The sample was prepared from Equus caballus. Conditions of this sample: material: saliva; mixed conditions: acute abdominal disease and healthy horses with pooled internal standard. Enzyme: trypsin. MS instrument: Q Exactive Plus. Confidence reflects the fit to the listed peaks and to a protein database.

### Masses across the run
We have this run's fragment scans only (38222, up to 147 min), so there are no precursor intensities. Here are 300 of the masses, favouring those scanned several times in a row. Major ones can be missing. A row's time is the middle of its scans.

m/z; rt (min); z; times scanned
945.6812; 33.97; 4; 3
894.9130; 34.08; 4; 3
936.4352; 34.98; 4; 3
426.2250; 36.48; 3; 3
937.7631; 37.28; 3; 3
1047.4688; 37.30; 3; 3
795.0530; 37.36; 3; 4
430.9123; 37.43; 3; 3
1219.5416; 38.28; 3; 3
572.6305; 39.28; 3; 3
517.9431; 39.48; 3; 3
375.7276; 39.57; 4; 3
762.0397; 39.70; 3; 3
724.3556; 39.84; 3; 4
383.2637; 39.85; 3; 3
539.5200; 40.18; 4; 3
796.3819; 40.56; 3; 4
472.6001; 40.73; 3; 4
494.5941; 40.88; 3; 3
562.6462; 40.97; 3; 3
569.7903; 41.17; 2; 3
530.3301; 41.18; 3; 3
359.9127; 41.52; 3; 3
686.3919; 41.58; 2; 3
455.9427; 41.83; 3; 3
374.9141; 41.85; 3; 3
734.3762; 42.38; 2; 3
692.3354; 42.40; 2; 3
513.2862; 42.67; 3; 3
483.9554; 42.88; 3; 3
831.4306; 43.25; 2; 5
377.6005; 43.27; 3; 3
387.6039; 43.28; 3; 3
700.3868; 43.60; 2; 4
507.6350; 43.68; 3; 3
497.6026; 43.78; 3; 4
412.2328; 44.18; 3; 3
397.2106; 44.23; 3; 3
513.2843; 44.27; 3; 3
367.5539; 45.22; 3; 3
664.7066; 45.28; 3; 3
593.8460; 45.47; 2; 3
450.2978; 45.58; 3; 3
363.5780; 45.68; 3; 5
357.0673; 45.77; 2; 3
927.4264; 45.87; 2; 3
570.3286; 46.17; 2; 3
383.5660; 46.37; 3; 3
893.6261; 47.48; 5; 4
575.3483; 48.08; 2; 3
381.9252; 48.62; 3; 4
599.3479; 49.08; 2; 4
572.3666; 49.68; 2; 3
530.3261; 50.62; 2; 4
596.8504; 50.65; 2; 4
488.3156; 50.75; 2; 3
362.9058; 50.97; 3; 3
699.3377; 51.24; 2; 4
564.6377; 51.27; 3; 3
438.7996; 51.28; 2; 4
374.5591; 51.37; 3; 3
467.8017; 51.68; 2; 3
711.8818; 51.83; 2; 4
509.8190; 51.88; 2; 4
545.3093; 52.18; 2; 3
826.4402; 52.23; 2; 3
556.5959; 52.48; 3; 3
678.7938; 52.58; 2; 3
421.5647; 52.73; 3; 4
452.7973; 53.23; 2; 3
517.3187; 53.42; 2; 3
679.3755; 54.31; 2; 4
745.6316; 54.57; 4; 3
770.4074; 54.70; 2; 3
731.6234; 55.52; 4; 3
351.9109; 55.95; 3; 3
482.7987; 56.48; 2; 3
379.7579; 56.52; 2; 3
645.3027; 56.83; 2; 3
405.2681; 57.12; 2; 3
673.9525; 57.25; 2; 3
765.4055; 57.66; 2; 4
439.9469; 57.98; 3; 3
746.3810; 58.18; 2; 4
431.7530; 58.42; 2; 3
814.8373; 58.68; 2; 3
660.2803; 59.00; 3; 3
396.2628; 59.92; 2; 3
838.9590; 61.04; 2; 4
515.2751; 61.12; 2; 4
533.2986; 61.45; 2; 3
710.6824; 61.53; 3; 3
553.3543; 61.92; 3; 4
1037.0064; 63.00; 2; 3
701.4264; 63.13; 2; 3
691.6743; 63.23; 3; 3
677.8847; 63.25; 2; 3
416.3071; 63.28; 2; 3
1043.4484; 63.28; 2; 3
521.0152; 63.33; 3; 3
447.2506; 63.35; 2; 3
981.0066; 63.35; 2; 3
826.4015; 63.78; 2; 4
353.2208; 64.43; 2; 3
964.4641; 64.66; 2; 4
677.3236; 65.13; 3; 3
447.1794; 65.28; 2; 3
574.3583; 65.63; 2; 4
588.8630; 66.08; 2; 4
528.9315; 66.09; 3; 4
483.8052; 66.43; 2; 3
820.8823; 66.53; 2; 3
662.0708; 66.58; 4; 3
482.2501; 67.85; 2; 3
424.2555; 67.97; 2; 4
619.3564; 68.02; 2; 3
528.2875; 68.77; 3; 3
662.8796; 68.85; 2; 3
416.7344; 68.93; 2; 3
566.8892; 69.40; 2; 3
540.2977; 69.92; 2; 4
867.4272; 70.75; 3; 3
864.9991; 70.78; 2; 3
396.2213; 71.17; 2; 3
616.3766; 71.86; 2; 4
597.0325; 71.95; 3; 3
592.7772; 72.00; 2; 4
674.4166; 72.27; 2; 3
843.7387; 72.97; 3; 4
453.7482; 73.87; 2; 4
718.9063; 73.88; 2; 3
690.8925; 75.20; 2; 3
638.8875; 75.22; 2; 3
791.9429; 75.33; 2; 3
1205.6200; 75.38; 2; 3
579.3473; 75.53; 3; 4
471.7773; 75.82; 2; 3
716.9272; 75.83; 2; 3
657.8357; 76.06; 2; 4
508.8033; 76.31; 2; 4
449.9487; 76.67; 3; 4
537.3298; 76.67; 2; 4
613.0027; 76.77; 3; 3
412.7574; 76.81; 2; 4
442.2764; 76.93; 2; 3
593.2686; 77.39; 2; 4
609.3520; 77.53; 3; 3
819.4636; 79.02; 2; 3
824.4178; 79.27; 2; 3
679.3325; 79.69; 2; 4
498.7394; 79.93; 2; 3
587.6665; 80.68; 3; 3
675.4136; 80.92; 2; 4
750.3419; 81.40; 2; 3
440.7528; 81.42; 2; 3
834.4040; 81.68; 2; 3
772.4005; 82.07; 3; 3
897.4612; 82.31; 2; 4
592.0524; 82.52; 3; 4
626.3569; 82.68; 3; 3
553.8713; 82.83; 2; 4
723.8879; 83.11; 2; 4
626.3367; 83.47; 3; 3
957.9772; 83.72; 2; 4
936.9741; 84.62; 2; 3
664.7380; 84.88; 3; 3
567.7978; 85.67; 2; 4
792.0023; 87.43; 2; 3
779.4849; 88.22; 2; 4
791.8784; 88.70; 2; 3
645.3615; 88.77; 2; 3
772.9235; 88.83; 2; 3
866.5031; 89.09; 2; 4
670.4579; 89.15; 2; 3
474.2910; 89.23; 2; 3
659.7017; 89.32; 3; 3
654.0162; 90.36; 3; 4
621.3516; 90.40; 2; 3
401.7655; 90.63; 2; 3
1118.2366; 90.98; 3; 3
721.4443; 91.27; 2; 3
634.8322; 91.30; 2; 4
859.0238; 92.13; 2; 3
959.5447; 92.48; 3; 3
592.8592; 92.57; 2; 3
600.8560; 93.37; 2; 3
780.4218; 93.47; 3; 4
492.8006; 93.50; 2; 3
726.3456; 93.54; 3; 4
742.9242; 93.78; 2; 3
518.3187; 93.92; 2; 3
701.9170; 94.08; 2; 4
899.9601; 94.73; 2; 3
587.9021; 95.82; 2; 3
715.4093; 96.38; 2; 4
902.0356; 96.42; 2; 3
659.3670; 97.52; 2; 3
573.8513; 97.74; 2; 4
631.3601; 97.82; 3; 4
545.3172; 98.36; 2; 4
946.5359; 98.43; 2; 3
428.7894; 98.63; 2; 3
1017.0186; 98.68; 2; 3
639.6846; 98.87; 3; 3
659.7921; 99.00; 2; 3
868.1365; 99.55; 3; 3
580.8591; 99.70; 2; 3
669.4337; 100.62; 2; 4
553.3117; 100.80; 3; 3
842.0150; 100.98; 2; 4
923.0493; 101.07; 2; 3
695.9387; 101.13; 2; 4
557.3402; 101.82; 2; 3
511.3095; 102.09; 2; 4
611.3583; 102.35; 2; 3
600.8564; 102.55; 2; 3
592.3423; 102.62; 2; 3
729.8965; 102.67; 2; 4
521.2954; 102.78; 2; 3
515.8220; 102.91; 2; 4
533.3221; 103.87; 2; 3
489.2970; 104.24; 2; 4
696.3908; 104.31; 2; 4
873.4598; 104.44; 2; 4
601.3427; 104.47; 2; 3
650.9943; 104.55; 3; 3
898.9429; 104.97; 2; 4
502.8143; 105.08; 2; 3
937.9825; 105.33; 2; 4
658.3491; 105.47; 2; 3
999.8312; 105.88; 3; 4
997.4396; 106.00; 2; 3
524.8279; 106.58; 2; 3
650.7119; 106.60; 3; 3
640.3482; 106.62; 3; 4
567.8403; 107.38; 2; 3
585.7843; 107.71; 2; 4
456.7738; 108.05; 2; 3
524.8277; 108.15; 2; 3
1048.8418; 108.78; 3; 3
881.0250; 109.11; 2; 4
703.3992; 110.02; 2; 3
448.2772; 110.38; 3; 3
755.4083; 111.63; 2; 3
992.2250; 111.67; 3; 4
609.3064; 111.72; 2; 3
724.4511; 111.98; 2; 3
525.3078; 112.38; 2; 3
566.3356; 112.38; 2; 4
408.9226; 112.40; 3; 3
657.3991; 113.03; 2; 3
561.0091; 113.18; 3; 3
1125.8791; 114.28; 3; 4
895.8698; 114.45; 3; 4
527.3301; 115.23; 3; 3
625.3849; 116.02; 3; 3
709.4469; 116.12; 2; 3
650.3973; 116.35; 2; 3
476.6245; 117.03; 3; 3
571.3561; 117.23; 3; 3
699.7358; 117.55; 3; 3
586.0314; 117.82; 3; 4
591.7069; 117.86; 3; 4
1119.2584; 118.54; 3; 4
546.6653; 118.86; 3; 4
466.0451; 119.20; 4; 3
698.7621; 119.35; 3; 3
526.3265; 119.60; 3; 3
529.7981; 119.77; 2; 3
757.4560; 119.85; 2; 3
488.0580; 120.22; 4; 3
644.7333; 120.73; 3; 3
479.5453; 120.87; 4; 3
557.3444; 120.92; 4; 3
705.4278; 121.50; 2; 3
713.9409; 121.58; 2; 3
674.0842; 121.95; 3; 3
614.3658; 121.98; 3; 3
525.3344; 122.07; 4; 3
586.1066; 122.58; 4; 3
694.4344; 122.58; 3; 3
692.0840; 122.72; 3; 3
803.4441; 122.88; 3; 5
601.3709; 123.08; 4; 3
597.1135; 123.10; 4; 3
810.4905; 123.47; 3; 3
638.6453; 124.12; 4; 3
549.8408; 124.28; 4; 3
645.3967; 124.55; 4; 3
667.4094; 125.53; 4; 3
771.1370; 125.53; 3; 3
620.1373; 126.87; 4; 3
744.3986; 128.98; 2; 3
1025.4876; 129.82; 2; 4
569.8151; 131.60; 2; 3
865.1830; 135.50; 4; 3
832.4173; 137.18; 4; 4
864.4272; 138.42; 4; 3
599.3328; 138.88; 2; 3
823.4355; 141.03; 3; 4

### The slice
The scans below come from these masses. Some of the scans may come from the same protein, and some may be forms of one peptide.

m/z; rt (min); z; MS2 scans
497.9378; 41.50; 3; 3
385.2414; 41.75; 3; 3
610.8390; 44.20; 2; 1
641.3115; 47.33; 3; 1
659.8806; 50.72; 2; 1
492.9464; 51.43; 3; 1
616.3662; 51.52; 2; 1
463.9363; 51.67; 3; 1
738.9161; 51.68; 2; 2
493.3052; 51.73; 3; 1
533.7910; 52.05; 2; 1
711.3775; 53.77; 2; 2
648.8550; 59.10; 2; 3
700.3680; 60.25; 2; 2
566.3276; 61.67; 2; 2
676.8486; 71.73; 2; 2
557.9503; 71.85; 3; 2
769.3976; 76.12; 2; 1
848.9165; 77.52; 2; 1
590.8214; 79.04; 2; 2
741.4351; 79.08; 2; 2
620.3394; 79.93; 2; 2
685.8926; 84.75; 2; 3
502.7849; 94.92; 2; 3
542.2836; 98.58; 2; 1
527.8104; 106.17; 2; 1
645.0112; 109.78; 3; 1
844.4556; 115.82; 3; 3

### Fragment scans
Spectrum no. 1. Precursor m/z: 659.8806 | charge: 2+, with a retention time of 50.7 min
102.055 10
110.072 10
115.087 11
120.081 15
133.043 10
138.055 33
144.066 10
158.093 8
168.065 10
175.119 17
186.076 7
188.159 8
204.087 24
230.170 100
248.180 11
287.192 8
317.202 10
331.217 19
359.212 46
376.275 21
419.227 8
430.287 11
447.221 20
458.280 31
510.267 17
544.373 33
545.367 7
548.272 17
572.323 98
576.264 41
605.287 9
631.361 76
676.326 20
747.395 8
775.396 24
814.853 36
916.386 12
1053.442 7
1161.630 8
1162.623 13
Peptide: (+229.16)-SQC(+57.02)AVPAK(+229.16) [high]
From: Trefoil factor 3 (TFF3, F7DVQ8)
Labelled peaks:
376.275 → y1+
317.202 → b1+
605.287 → b3+
676.326 → b4+
775.396 → b5+
430.287 → y2-NH3+
133.043 → immonium C(cam)
230.170 → intact tag

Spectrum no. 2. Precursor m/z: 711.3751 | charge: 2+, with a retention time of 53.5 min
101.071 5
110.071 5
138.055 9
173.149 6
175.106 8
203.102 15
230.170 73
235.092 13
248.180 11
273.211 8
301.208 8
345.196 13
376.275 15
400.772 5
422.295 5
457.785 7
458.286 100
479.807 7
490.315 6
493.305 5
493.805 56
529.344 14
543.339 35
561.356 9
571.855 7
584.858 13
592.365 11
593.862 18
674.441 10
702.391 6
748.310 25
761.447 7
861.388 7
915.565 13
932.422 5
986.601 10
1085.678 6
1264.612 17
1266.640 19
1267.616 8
Peptide: (+229.16)-DIM(+15.99)DYYK(+229.16) [high]
From: Zinc-alpha-2-glycoprotein (AZGP1, A0A3Q2I8Y6)
Labelled peaks:
376.275 → y1+
702.391 → y3+
345.196 → b1+
458.286 → b2+
230.170 → intact tag

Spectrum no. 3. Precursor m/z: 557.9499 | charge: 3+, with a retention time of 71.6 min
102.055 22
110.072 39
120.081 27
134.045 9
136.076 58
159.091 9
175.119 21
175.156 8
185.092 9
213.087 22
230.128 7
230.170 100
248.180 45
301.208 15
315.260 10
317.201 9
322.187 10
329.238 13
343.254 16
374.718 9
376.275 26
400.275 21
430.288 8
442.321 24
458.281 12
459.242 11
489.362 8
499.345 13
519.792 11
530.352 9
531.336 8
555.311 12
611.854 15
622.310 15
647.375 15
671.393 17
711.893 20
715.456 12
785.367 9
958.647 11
Peptide: (+229.16)-AVVGDSEYYHFR [very high]
From: Galectin (LOC100066370, F6SX07)
Labelled peaks:
175.119 → y1+
322.187 → y2+
459.242 → y3+
230.128 → y3++
622.310 → y4+
785.367 → y5+
301.208 → b1+
400.275 → b2+
499.345 → b3+
671.393 → b5+
102.055 → immonium E
110.072 → immonium H
120.081 → immonium F
136.076 → immonium Y
230.170 → intact tag

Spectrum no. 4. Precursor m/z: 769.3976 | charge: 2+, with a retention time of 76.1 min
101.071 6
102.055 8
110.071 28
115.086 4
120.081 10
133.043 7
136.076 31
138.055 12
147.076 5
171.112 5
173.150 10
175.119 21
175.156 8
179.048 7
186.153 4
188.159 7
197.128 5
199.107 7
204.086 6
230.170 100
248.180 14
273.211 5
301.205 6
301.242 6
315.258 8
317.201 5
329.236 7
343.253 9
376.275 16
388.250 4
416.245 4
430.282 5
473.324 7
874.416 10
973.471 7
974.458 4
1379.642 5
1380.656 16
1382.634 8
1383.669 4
Peptide: (+229.16)-WEAEEVYVQR [moderate]
From: Zinc-alpha-2-glycoprotein (AZGP1, A0A3Q2I8Y6), if the peptide is right
Labelled peaks:
175.119 → y1+
416.245 → b1+
874.416 → b5+
973.471 → b6+
388.250 → a1+
101.071 → immonium Q
102.055 → immonium E
136.076 → immonium Y
230.170 → intact tag

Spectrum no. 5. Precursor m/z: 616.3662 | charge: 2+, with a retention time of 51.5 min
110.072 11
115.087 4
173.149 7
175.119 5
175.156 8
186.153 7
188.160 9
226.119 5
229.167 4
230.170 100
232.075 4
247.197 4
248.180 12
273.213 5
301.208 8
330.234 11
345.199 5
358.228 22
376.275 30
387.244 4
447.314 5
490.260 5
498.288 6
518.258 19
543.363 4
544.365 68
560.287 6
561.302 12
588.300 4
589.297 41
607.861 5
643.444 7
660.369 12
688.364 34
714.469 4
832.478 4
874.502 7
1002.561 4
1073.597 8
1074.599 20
Against scan 1, this peptide measures about 87.03 Da lighter. The peaks in common include that scan's y1+. Shifted by that mass: scan 1's b3+ to 518.258 (b2+ here), b4+ to 589.297 (b3+ here), b5+ to 688.364 (b4+ here).
Peptide: (+229.16)-QC(+57.02)AVPAK(+229.16) [very high]
From: Trefoil factor 3 (TFF3, F7DVQ8)
Labelled peaks:
376.275 → y1+
447.314 → y2+
544.365 → y3+
714.469 → y5+
874.502 → y6+
358.228 → b1+
518.258 → b2+
589.297 → b3+
688.364 → b4+
330.234 → a1+
490.260 → a2+
561.302 → a3+
660.369 → a4+
232.075 → int C(+57.02)A
230.170 → intact tag

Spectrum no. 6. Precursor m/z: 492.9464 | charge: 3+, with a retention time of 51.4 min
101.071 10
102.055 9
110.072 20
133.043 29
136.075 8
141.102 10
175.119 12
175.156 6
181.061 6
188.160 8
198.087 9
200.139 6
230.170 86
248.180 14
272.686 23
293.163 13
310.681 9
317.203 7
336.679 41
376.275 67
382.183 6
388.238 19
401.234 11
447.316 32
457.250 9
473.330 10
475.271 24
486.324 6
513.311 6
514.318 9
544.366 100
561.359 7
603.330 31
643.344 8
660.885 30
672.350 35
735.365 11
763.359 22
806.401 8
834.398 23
Relative to scan 1, this peptide measures about 158.07 Da heavier. Shared peaks include that scan's b1+ and y1+. Shifted by that mass: scan 1's b3+ to 763.359 (b5+ here), b4+ to 834.398 (b6+ here).
Peptide: (+229.16)-SASQC(+57.02)AVPAK(+229.16) [very high]
From: Trefoil factor 3 (TFF3, F7DVQ8)
Labelled peaks:
376.275 → y1+
447.316 → y2+
544.366 → y3+
272.686 → y3++
317.203 → b1+
388.238 → b2+
475.271 → b3+
603.330 → b4+
763.359 → b5+
834.398 → b6+
735.365 → a5+
806.401 → a6+
101.071 → immonium Q
133.043 → immonium C(cam)
230.170 → intact tag

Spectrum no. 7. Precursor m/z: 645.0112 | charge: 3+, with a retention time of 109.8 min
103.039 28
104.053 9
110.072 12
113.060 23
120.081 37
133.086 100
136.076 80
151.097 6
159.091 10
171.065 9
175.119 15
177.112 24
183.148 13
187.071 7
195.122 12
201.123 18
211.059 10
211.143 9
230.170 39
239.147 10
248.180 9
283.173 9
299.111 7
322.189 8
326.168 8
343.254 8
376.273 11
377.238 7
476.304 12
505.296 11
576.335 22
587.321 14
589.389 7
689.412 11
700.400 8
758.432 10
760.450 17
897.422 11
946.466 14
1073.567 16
Peptide: (+229.16)-FQAIAYLNDQAFFR [very high]
From: Zinc-alpha-2-glycoprotein (AZGP1, A0A3Q2I8Y6)
Labelled peaks:
175.119 → y1+
322.189 → y2+
897.422 → y7+
377.238 → b1+
505.296 → b2+
576.335 → b3+
689.412 → b4+
760.450 → b5+
326.168 → y5-NH3++
120.081 → immonium F
136.076 → immonium Y
230.170 → intact tag

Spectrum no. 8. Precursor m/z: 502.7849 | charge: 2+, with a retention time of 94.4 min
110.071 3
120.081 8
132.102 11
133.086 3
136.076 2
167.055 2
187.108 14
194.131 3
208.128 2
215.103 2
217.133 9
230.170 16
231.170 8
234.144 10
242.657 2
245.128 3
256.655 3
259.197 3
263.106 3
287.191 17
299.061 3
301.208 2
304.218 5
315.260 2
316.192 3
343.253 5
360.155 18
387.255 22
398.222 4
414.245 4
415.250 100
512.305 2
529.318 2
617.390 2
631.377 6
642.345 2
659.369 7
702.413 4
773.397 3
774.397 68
Peptide: (+229.16)-GQPFDVL [very high]
From: Galectin (LOC100066370, F6SX07)
Labelled peaks:
132.102 → y1+
231.170 → y2+
287.191 → b1+
415.250 → b2+
512.305 → b3+
659.369 → b4+
774.397 → b5+
398.222 → b2-NH3+
642.345 → b4-NH3+
259.197 → a1+
387.255 → a2+
631.377 → a4+
187.108 → int DV-CO
215.103 → int DV
217.133 → int PF-CO
245.128 → int PF
360.155 → int PFD
120.081 → immonium F
230.170 → intact tag

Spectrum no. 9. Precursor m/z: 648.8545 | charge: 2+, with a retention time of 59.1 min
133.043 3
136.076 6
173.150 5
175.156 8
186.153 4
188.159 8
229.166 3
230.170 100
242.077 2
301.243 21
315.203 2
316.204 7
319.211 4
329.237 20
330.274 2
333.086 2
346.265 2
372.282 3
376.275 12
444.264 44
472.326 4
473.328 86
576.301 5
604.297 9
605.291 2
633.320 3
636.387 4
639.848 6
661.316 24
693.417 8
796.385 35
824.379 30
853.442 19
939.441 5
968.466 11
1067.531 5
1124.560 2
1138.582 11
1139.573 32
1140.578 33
Peptide: (+229.16)-VDC(+57.02)GYPK(+229.16) [very high]
From: Trefoil factor 3 (TFF3, F7DVQ8)
Labelled peaks:
376.275 → y1+
473.328 → y2+
636.387 → y3+
693.417 → y4+
853.442 → y5+
968.466 → y6+
329.237 → b1+
444.264 → b2+
604.297 → b3+
661.316 → b4+
824.379 → b5+
301.243 → a1+
576.301 → a3+
633.320 → a4+
796.385 → a5+
639.848 → precursor-H2O++
333.086 → int DC(+57.02)G
133.043 → immonium C(cam)
136.076 → immonium Y
230.170 → intact tag

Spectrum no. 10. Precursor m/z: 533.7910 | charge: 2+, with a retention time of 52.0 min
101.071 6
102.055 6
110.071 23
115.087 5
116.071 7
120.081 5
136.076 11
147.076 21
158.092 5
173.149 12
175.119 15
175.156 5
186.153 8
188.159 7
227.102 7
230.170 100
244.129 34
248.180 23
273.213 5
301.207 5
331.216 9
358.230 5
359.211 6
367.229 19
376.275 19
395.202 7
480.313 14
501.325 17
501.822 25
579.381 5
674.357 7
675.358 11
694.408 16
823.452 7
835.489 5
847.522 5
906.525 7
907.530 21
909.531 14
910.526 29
Peptide: (+229.16)-HLVDEPQ [very high]
From: Albumin (ALB, P02769, Bos taurus), a common contaminant
Labelled peaks:
147.076 → y1+
244.129 → y2+
367.229 → b1+
480.313 → b2+
579.381 → b3+
694.408 → b4+
823.452 → b5+
227.102 → y2-NH3+
101.071 → immonium Q
102.055 → immonium E
110.071 → immonium H
230.170 → intact tag

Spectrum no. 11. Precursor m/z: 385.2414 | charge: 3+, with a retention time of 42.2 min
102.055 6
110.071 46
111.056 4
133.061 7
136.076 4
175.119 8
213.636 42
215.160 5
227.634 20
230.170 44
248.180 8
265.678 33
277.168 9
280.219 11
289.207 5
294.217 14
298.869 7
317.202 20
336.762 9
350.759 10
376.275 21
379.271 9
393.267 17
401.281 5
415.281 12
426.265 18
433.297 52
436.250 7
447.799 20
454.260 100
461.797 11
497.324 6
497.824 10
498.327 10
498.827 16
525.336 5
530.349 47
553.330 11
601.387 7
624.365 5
Peptide: (+229.16)-SHVAPGK(+229.16) [very high]
From: Zinc-alpha-2-glycoprotein (AZGP1, A0A3Q2I8Y6)
Labelled peaks:
376.275 → y1+
433.297 → y2+
530.349 → y3+
265.678 → y3++
601.387 → y4+
317.202 → b1+
454.260 → b2+
227.634 → b2++
553.330 → b3+
277.168 → b3++
624.365 → b4+
436.250 → b2-H2O+
289.207 → a1+
426.265 → a2+
525.336 → a3+
110.071 → immonium H
230.170 → intact tag

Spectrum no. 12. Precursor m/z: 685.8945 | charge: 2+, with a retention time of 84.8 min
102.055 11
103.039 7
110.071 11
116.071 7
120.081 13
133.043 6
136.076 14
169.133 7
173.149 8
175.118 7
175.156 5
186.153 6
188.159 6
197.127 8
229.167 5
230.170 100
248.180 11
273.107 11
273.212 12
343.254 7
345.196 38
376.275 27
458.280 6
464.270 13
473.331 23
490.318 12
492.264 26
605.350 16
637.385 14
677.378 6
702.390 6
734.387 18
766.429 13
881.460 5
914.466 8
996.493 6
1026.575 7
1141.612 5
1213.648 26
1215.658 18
Peptide: (+229.16)-DFIEFNK(+229.16) [high]
From: Zinc-alpha-2-glycoprotein (AZGP1, A0A3Q2I8Y6)
Labelled peaks:
376.275 → y1+
490.318 → y2+
637.385 → y3+
766.429 → y4+
1026.575 → y6+
345.196 → b1+
492.264 → b2+
605.350 → b3+
734.387 → b4+
881.460 → b5+
464.270 → a2+
677.378 → precursor-NH3++
102.055 → immonium E
120.081 → immonium F
230.170 → intact tag

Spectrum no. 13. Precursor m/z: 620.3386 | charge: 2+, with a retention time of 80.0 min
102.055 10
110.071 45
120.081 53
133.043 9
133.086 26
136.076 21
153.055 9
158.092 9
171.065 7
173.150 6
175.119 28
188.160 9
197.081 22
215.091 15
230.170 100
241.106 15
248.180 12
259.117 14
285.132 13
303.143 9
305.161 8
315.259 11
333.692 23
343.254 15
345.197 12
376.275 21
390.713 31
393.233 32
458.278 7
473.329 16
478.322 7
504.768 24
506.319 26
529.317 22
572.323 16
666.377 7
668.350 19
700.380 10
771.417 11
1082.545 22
Peptide: (+229.16)-LNDQAFFR [very high]
From: Zinc-alpha-2-glycoprotein (AZGP1, A0A3Q2I8Y6)
Labelled peaks:
175.119 → y1+
668.350 → y5+
343.254 → b1+
572.323 → b3+
700.380 → b4+
771.417 → b5+
158.092 → y1-NH3+
305.161 → y2-NH3+
315.259 → a1+
120.081 → immonium F
230.170 → intact tag

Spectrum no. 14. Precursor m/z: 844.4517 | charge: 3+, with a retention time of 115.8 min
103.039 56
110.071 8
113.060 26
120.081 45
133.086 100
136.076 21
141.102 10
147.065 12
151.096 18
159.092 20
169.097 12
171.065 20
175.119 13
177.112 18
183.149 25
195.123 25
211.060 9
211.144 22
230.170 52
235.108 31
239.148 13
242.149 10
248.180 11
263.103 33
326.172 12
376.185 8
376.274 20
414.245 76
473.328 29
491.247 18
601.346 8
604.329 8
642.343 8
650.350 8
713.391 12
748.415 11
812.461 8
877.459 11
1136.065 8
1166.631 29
Peptide: DFIEFNK(+229.16)EIPAWVALDPAAR [moderate]
From: Zinc-alpha-2-glycoprotein (AZGP1, A0A3Q2I8Y6), if the peptide is right
Labelled peaks:
175.119 → y1+
414.245 → y4+
713.391 → y7+
812.461 → y8+
1166.631 → y11+
263.103 → b2+
376.185 → b3+
235.108 → a2+
326.172 → int LDP
601.346 → int NK(+229.16)E
748.415 → int EFNK(+229.16)
120.081 → immonium F
159.092 → immonium W
230.170 → intact tag

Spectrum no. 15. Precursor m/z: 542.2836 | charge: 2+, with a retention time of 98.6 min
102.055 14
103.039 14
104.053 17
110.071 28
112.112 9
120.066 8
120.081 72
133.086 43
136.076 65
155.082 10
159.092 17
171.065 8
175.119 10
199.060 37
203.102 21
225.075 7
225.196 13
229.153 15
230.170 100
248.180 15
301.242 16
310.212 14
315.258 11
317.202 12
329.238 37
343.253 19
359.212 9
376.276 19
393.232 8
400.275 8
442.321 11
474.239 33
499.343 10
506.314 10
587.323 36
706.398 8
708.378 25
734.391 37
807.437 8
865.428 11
Peptide: (+229.16)-EDIFMVT [very high]
From: Zinc-alpha-2-glycoprotein (AZGP1, A0A3Q2I8Y6)
Labelled peaks:
120.066 → y1+
359.212 → b1+
474.239 → b2+
587.323 → b3+
734.391 → b4+
865.428 → b5+
102.055 → y1-H2O+
706.398 → a4+
104.053 → immonium M
120.081 → immonium F
230.170 → intact tag

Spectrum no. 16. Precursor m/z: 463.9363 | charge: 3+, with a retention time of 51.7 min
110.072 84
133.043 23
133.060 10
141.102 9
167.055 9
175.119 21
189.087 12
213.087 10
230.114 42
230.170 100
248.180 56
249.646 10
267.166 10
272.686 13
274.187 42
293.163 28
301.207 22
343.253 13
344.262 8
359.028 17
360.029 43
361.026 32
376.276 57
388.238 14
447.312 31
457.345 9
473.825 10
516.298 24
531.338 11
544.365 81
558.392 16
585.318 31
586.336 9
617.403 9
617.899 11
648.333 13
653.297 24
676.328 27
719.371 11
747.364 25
Against scan 1, the neutral mass is about 71.04 Da heavier. Recurring here: scan 1's y1+. Moved by the same mass: that scan's b1+ to 388.238 (b2+ here), b3+ to 676.328 (b4+ here), b4+ to 747.364 (b5+ here).
Peptide: (+229.16)-ASQC(+57.02)AVPAK(+229.16) [very high]
From: Trefoil factor 3 (TFF3, F7DVQ8)
Labelled peaks:
376.276 → y1+
447.312 → y2+
544.365 → y3+
272.686 → y3++
301.207 → b1+
388.238 → b2+
516.298 → b3+
676.328 → b4+
747.364 → b5+
648.333 → a4+
719.371 → a5+
133.043 → immonium C(cam)
230.170 → intact tag

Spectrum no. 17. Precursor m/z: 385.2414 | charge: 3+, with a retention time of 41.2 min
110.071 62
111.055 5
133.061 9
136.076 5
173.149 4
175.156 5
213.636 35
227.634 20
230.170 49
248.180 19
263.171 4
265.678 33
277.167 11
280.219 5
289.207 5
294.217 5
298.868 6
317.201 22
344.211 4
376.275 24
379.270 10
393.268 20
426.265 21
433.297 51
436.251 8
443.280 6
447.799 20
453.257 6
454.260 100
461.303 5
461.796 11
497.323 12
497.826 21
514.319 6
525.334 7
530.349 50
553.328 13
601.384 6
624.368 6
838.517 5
The same precursor as scan 11. Recurring here: that scan's b3+, b3++, b4+, y1+, y2+, y3+, y3++ and y4+.
Peptide: (+229.16)-SHVAPGK(+229.16) [very high]
From: Zinc-alpha-2-glycoprotein (AZGP1, A0A3Q2I8Y6)
Labelled peaks:
376.275 → y1+
433.297 → y2+
530.349 → y3+
265.678 → y3++
601.384 → y4+
317.201 → b1+
454.260 → b2+
227.634 → b2++
553.328 → b3+
277.167 → b3++
624.368 → b4+
436.251 → b2-H2O+
289.207 → a1+
426.265 → a2+
525.334 → a3+
110.071 → immonium H
230.170 → intact tag

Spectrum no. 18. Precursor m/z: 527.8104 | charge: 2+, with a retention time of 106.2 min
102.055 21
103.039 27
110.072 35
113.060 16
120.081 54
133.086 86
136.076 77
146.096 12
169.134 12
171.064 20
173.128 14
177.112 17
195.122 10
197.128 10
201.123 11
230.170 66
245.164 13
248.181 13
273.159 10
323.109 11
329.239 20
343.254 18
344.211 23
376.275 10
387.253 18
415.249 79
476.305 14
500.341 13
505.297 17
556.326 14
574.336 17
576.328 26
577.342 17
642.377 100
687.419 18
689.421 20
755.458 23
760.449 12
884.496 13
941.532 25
Peptide: (+229.16)-FQAIAYL [very low]
From: Zinc-alpha-2-glycoprotein (AZGP1, A0A3Q2I8Y6), if the peptide is right
Labelled peaks:
505.297 → b2+
576.328 → b3+
689.421 → b4+
760.449 → b5+
120.081 → immonium F
136.076 → immonium Y
230.170 → intact tag

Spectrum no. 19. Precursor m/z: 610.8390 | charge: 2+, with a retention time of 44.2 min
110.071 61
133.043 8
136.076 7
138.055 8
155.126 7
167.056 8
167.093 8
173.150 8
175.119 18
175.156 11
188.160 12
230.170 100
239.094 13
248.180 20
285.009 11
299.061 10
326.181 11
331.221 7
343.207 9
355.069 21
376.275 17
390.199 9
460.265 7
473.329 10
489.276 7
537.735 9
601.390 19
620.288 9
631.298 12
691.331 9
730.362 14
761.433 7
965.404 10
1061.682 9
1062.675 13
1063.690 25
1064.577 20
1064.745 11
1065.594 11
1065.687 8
Peptide: (+229.16)-TEC(+57.02)PGAK(+229.16) [low]
From: Peptidase inhibitor 3 (PI3, F6ZRN7), if the peptide is right
Labelled peaks:
376.275 → y1+
601.390 → y4+
761.433 → y5+
331.221 → b1+
460.265 → b2+
620.288 → b3+
133.043 → immonium C(cam)
230.170 → intact tag

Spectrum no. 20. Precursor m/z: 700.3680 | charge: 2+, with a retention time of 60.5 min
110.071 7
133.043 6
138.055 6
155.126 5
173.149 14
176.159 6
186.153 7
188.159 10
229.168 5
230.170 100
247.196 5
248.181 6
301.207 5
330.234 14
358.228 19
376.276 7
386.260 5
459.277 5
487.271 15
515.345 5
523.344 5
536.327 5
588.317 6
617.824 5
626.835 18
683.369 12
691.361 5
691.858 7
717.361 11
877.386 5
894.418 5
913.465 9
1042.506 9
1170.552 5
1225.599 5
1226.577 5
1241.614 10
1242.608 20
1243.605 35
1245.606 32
Peptide: (+229.16)-QETEC(+57.02)K(+229.16)F [very high]
From: Trefoil factor 3 (TFF3, F7DVQ8)
Labelled peaks:
523.344 → y2+
683.369 → y3+
913.465 → y5+
1042.506 → y6+
358.228 → b1+
487.271 → b2+
588.317 → b3+
717.361 → b4+
877.386 → b5+
617.824 → b6++
330.234 → a1+
459.277 → a2+
691.361 → precursor-H2O++
691.858 → precursor-NH3++
133.043 → immonium C(cam)
230.170 → intact tag

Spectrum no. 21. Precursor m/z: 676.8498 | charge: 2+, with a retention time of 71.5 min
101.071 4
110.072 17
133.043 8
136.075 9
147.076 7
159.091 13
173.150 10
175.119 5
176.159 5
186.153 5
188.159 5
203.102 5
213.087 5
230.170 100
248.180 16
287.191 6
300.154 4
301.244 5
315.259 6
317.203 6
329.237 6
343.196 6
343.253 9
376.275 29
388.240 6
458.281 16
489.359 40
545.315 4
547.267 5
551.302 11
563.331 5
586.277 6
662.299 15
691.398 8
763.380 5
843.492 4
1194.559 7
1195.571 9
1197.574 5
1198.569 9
Peptide: (+229.16)-GMEDWEK(+229.16) [high]
From: Zinc-alpha-2-glycoprotein (AZGP1, A0A3Q2I8Y6)
Labelled peaks:
376.275 → y1+
691.398 → y3+
287.191 → b1+
547.267 → b3+
662.299 → b4+
159.091 → immonium W
230.170 → intact tag

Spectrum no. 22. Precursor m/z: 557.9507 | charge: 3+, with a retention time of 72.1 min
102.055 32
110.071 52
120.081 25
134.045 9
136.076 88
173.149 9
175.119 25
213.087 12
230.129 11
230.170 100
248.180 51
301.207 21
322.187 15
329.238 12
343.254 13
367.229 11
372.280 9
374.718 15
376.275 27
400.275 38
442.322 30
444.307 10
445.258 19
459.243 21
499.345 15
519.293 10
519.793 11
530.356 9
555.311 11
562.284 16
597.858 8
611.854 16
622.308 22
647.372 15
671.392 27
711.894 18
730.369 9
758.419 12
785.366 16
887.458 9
The same precursor as scan 3. The peaks in common include scan 3's b3+, b5+, y1+, y2+, y3+, y3++, y4+ and y5+.
Peptide: (+229.16)-AVVGDSEYYHFR [very high]
From: Galectin (LOC100066370, F6SX07)
Labelled peaks:
175.119 → y1+
322.187 → y2+
459.243 → y3+
230.129 → y3++
622.308 → y4+
785.366 → y5+
301.207 → b1+
400.275 → b2+
499.345 → b3+
671.392 → b5+
758.419 → b6+
887.458 → b7+
372.280 → a2+
102.055 → immonium E
110.071 → immonium H
120.081 → immonium F
136.076 → immonium Y
230.170 → intact tag

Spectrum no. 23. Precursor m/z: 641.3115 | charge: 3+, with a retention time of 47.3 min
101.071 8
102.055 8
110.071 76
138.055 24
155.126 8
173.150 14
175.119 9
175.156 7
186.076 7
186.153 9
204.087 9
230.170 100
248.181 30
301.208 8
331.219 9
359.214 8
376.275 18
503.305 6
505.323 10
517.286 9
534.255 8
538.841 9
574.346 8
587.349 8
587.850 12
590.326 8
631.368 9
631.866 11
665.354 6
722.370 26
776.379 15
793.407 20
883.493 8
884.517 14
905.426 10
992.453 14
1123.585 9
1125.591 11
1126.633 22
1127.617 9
Peptide: (+229.16)-TC(+57.02)VADESHAGC(+57.02)EK(+229.16) [very high]
From: Albumin (ALB, P02769, Bos taurus), a common contaminant
Labelled peaks:
376.275 → y1+
505.323 → y2+
665.354 → y3+
722.370 → y4+
793.407 → y5+
331.219 → b1+
590.326 → b3+
776.379 → b5+
905.426 → b6+
992.453 → b7+
102.055 → immonium E
110.071 → immonium H
230.170 → intact tag

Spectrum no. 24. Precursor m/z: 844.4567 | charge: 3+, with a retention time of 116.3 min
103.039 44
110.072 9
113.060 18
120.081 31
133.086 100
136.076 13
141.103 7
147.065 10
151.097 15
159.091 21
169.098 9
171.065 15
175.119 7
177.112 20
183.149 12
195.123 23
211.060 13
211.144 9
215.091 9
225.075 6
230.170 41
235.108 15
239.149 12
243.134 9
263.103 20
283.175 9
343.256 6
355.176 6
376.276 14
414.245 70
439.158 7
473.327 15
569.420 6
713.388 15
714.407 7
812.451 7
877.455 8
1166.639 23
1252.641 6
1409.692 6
Peptide: DFIEFNK(+229.16)EIPAWVALDPAAR [high]
From: Zinc-alpha-2-glycoprotein (AZGP1, A0A3Q2I8Y6)
Labelled peaks:
175.119 → y1+
414.245 → y4+
713.388 → y7+
1166.639 → y11+
263.103 → b2+
1252.641 → b8+
235.108 → a2+
355.176 → int PAW
120.081 → immonium F
159.091 → immonium W
230.170 → intact tag

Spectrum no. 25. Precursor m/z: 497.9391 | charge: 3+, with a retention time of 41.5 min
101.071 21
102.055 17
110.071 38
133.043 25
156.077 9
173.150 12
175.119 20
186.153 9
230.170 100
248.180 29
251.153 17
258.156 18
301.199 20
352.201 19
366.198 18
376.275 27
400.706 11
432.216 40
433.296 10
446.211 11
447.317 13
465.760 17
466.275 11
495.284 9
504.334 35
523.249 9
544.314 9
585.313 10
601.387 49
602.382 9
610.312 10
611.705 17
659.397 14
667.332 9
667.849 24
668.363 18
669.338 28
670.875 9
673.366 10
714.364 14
Peptide: (+229.16)-RDTEC(+57.02)PGAK(+229.16) [very high]
From: Peptidase inhibitor 3 (PI3, F6ZRN7)
Labelled peaks:
376.275 → y1+
447.317 → y2+
504.334 → y3+
601.387 → y4+
301.199 → y4++
251.153 → b2++
366.198 → b4++
446.211 → b5++
523.249 → b7++
585.313 → b3-NH3+
714.364 → b4-NH3+
102.055 → immonium E
133.043 → immonium C(cam)
230.170 → intact tag

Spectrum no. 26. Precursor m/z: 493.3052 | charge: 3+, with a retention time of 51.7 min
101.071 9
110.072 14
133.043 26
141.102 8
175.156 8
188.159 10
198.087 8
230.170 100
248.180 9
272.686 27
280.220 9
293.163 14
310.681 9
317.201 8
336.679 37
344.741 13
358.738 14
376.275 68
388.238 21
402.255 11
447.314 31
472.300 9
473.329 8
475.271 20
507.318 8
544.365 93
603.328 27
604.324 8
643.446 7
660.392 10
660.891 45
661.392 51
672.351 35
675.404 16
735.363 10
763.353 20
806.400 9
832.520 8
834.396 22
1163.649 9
Peptide: (+229.16)-K(+229.16)ESPAMK(+229.16) [moderate]
From: Ribonuclease pancreatic (RNASE1, P00674), if the peptide is right
Labelled peaks:
376.275 → y1+
507.318 → y2+
675.404 → y4+
358.738 → b2++
402.255 → b3++
230.170 → intact tag

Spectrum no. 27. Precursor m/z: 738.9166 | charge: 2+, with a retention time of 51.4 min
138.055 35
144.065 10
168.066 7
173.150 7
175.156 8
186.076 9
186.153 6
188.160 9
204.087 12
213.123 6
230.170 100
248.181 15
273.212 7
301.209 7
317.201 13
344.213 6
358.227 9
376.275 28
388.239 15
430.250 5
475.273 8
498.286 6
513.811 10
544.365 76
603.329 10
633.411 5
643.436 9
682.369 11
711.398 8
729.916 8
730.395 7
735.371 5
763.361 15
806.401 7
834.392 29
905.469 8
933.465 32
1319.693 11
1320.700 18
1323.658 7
The same neutral mass as scan 6, in a different charge state and at about the same time. Shared peaks include scan 6's b1+, b2+, b3+, b4+, b5+, b6+, y1+ and y3+.
Peptide: (+229.16)-SASQC(+57.02)AVPAK(+229.16) [very high]
From: Trefoil factor 3 (TFF3, F7DVQ8)
Labelled peaks:
376.275 → y1+
544.365 → y3+
643.436 → y4+
317.201 → b1+
388.239 → b2+
475.273 → b3+
603.329 → b4+
763.361 → b5+
834.392 → b6+
933.465 → b7+
806.401 → a6+
905.469 → a7+
729.916 → precursor-H2O++
730.395 → precursor-NH3++
230.170 → intact tag

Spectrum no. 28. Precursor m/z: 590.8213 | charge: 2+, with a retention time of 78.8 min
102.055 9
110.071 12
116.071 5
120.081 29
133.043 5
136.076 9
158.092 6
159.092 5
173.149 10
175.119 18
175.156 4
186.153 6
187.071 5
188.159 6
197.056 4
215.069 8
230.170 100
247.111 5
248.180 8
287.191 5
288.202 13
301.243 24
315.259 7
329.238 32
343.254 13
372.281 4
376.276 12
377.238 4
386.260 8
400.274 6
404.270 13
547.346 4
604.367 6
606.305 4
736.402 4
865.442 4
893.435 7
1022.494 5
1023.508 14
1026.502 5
Peptide: (+229.16)-GLFGC(+57.02)ELR [very high]
From: Zinc-alpha-2-glycoprotein (AZGP1, A0A3Q2I8Y6)
Labelled peaks:
175.119 → y1+
288.202 → y2+
287.191 → b1+
400.274 → b2+
547.346 → b3+
604.367 → b4+
893.435 → b6+
158.092 → y1-NH3+
372.281 → a2+
865.442 → a6+
102.055 → immonium E
120.081 → immonium F
133.043 → immonium C(cam)
230.170 → intact tag

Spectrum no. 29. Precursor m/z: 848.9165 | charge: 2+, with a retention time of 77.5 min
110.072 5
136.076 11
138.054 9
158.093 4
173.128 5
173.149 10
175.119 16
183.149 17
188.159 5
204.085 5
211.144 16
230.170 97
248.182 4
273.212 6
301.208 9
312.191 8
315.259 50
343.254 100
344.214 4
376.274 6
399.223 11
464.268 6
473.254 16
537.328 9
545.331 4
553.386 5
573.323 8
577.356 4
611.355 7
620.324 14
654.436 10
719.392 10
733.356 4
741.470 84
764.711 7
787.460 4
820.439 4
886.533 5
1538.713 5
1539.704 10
Peptide: (+229.16)-AYLEEEC(+57.02)PGMLR [high]
From: Zinc-alpha-2-glycoprotein (AZGP1, A0A3Q2I8Y6)
Labelled peaks:
175.119 → y1+
573.323 → y5+
733.356 → y6+
301.208 → b1+
464.268 → b2+
577.356 → b3+
158.093 → y1-NH3+
273.212 → a1+
136.076 → immonium Y
230.170 → intact tag

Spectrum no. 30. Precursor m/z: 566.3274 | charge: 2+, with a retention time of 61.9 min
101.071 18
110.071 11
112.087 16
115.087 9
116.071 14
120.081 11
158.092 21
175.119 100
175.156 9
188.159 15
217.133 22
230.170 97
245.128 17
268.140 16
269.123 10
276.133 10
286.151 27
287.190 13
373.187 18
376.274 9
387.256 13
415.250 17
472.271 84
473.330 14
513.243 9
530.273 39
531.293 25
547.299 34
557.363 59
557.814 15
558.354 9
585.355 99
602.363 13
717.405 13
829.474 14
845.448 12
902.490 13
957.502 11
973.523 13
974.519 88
Peptide: (+229.16)-GQGIPFQR [very high]
From: Galectin (LOC100066370, F6SX07)
Labelled peaks:
175.119 → y1+
547.299 → y4+
717.405 → y6+
287.190 → b1+
415.250 → b2+
472.271 → b3+
585.355 → b4+
829.474 → b6+
158.092 → y1-NH3+
286.151 → y2-NH3+
530.273 → y4-NH3+
387.256 → a2+
557.363 → a4+
557.814 → precursor-NH3++
217.133 → int PF-CO
245.128 → int PF
276.133 → int FQ
373.187 → int PFQ
101.071 → immonium Q
112.087 → immonium R-NH3
120.081 → immonium F
230.170 → intact tag

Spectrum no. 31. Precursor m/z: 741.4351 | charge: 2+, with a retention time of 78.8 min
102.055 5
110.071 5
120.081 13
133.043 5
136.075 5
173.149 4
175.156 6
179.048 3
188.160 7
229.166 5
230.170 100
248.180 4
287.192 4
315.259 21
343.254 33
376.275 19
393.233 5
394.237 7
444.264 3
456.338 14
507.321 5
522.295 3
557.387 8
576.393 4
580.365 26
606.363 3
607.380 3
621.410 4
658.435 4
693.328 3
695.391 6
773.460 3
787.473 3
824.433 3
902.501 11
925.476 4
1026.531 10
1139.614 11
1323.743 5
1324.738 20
Peptide: (+229.16)-IITTEDGFK(+229.16) [very high]
From: Galectin (LOC100066370, F6SX07)
Labelled peaks:
376.275 → y1+
580.365 → y3+
695.391 → y4+
824.433 → y5+
925.476 → y6+
1026.531 → y7+
1139.614 → y8+
343.254 → b1+
456.338 → b2+
557.387 → b3+
658.435 → b4+
787.473 → b5+
902.501 → b6+
315.259 → a1+
102.055 → immonium E
120.081 → immonium F
230.170 → intact tag

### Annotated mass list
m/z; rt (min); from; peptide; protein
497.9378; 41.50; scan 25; (+229.16)-RDTEC(+57.02)PGAK(+229.16); PI3
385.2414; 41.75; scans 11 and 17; (+229.16)-SHVAPGK(+229.16); AZGP1
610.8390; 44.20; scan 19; (+229.16)-TEC(+57.02)PGAK(+229.16) (only a guess); PI3, if the peptide is right
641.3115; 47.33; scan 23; (+229.16)-TC(+57.02)VADESHAGC(+57.02)EK(+229.16); ALB of Bos taurus, a contaminant
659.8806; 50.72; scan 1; (+229.16)-SQC(+57.02)AVPAK(+229.16); TFF3
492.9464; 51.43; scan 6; (+229.16)-SASQC(+57.02)AVPAK(+229.16); TFF3
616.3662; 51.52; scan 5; (+229.16)-QC(+57.02)AVPAK(+229.16); TFF3
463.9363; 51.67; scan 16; (+229.16)-ASQC(+57.02)AVPAK(+229.16); TFF3
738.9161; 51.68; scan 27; (+229.16)-SASQC(+57.02)AVPAK(+229.16); TFF3
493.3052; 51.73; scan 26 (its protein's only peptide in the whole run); (+229.16)-K(+229.16)ESPAMK(+229.16) (uncertain); RNASE1, if the peptide is right (rests on one peptide)
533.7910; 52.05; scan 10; (+229.16)-HLVDEPQ; ALB of Bos taurus, a contaminant
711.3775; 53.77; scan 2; (+229.16)-DIM(+15.99)DYYK(+229.16); AZGP1
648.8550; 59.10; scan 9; (+229.16)-VDC(+57.02)GYPK(+229.16); TFF3
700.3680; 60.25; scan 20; (+229.16)-QETEC(+57.02)K(+229.16)F; TFF3
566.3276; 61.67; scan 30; (+229.16)-GQGIPFQR; Galectin (F6SX07)
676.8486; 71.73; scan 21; (+229.16)-GMEDWEK(+229.16); AZGP1
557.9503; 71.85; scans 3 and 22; (+229.16)-AVVGDSEYYHFR; Galectin (F6SX07)
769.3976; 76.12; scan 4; (+229.16)-WEAEEVYVQR (uncertain); AZGP1, if the peptide is right
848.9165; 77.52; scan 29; (+229.16)-AYLEEEC(+57.02)PGMLR; AZGP1
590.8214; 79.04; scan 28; (+229.16)-GLFGC(+57.02)ELR; AZGP1
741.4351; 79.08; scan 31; (+229.16)-IITTEDGFK(+229.16); Galectin (F6SX07)
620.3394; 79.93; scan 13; (+229.16)-LNDQAFFR; AZGP1
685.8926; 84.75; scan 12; (+229.16)-DFIEFNK(+229.16); AZGP1
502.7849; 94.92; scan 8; (+229.16)-GQPFDVL; Galectin (F6SX07)
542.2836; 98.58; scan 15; (+229.16)-EDIFMVT; AZGP1
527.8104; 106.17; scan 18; (+229.16)-FQAIAYL (only a guess); AZGP1, if the peptide is right
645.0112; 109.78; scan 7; (+229.16)-FQAIAYLNDQAFFR; AZGP1
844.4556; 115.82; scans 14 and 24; DFIEFNK(+229.16)EIPAWVALDPAAR; AZGP1

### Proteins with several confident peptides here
- Scans 1, 5, 6, 9, 16, 20 and 27: 6 peptides of Trefoil factor 3 (TFF3, F7DVQ8). These scans cover residues 28-37, 40-46 and 74-80 of its 80 residues.
- Scans 2, 7, 11, 12, 13, 15, 17, 21, 24, 28 and 29: 10 peptides of Zinc-alpha-2-glycoprotein (AZGP1, A0A3Q2I8Y6). These scans cover residues 72-85, 104-110, 119-125, 128-134, 144-151, 168-187, 205-216 and 238-244 of its 337 residues. Scans 4, 14 and 18 may belong here too.
- Scans 3, 8, 22, 30 and 31: 4 peptides of Galectin (LOC100066370, F6SX07). These scans cover residues 79-114 of its 139 residues.
- Scans 10 and 23: 2 peptides of Albumin (ALB, P02769, Bos taurus), a common contaminant. These scans cover residues 76-88 and 402-408 of its 607 residues.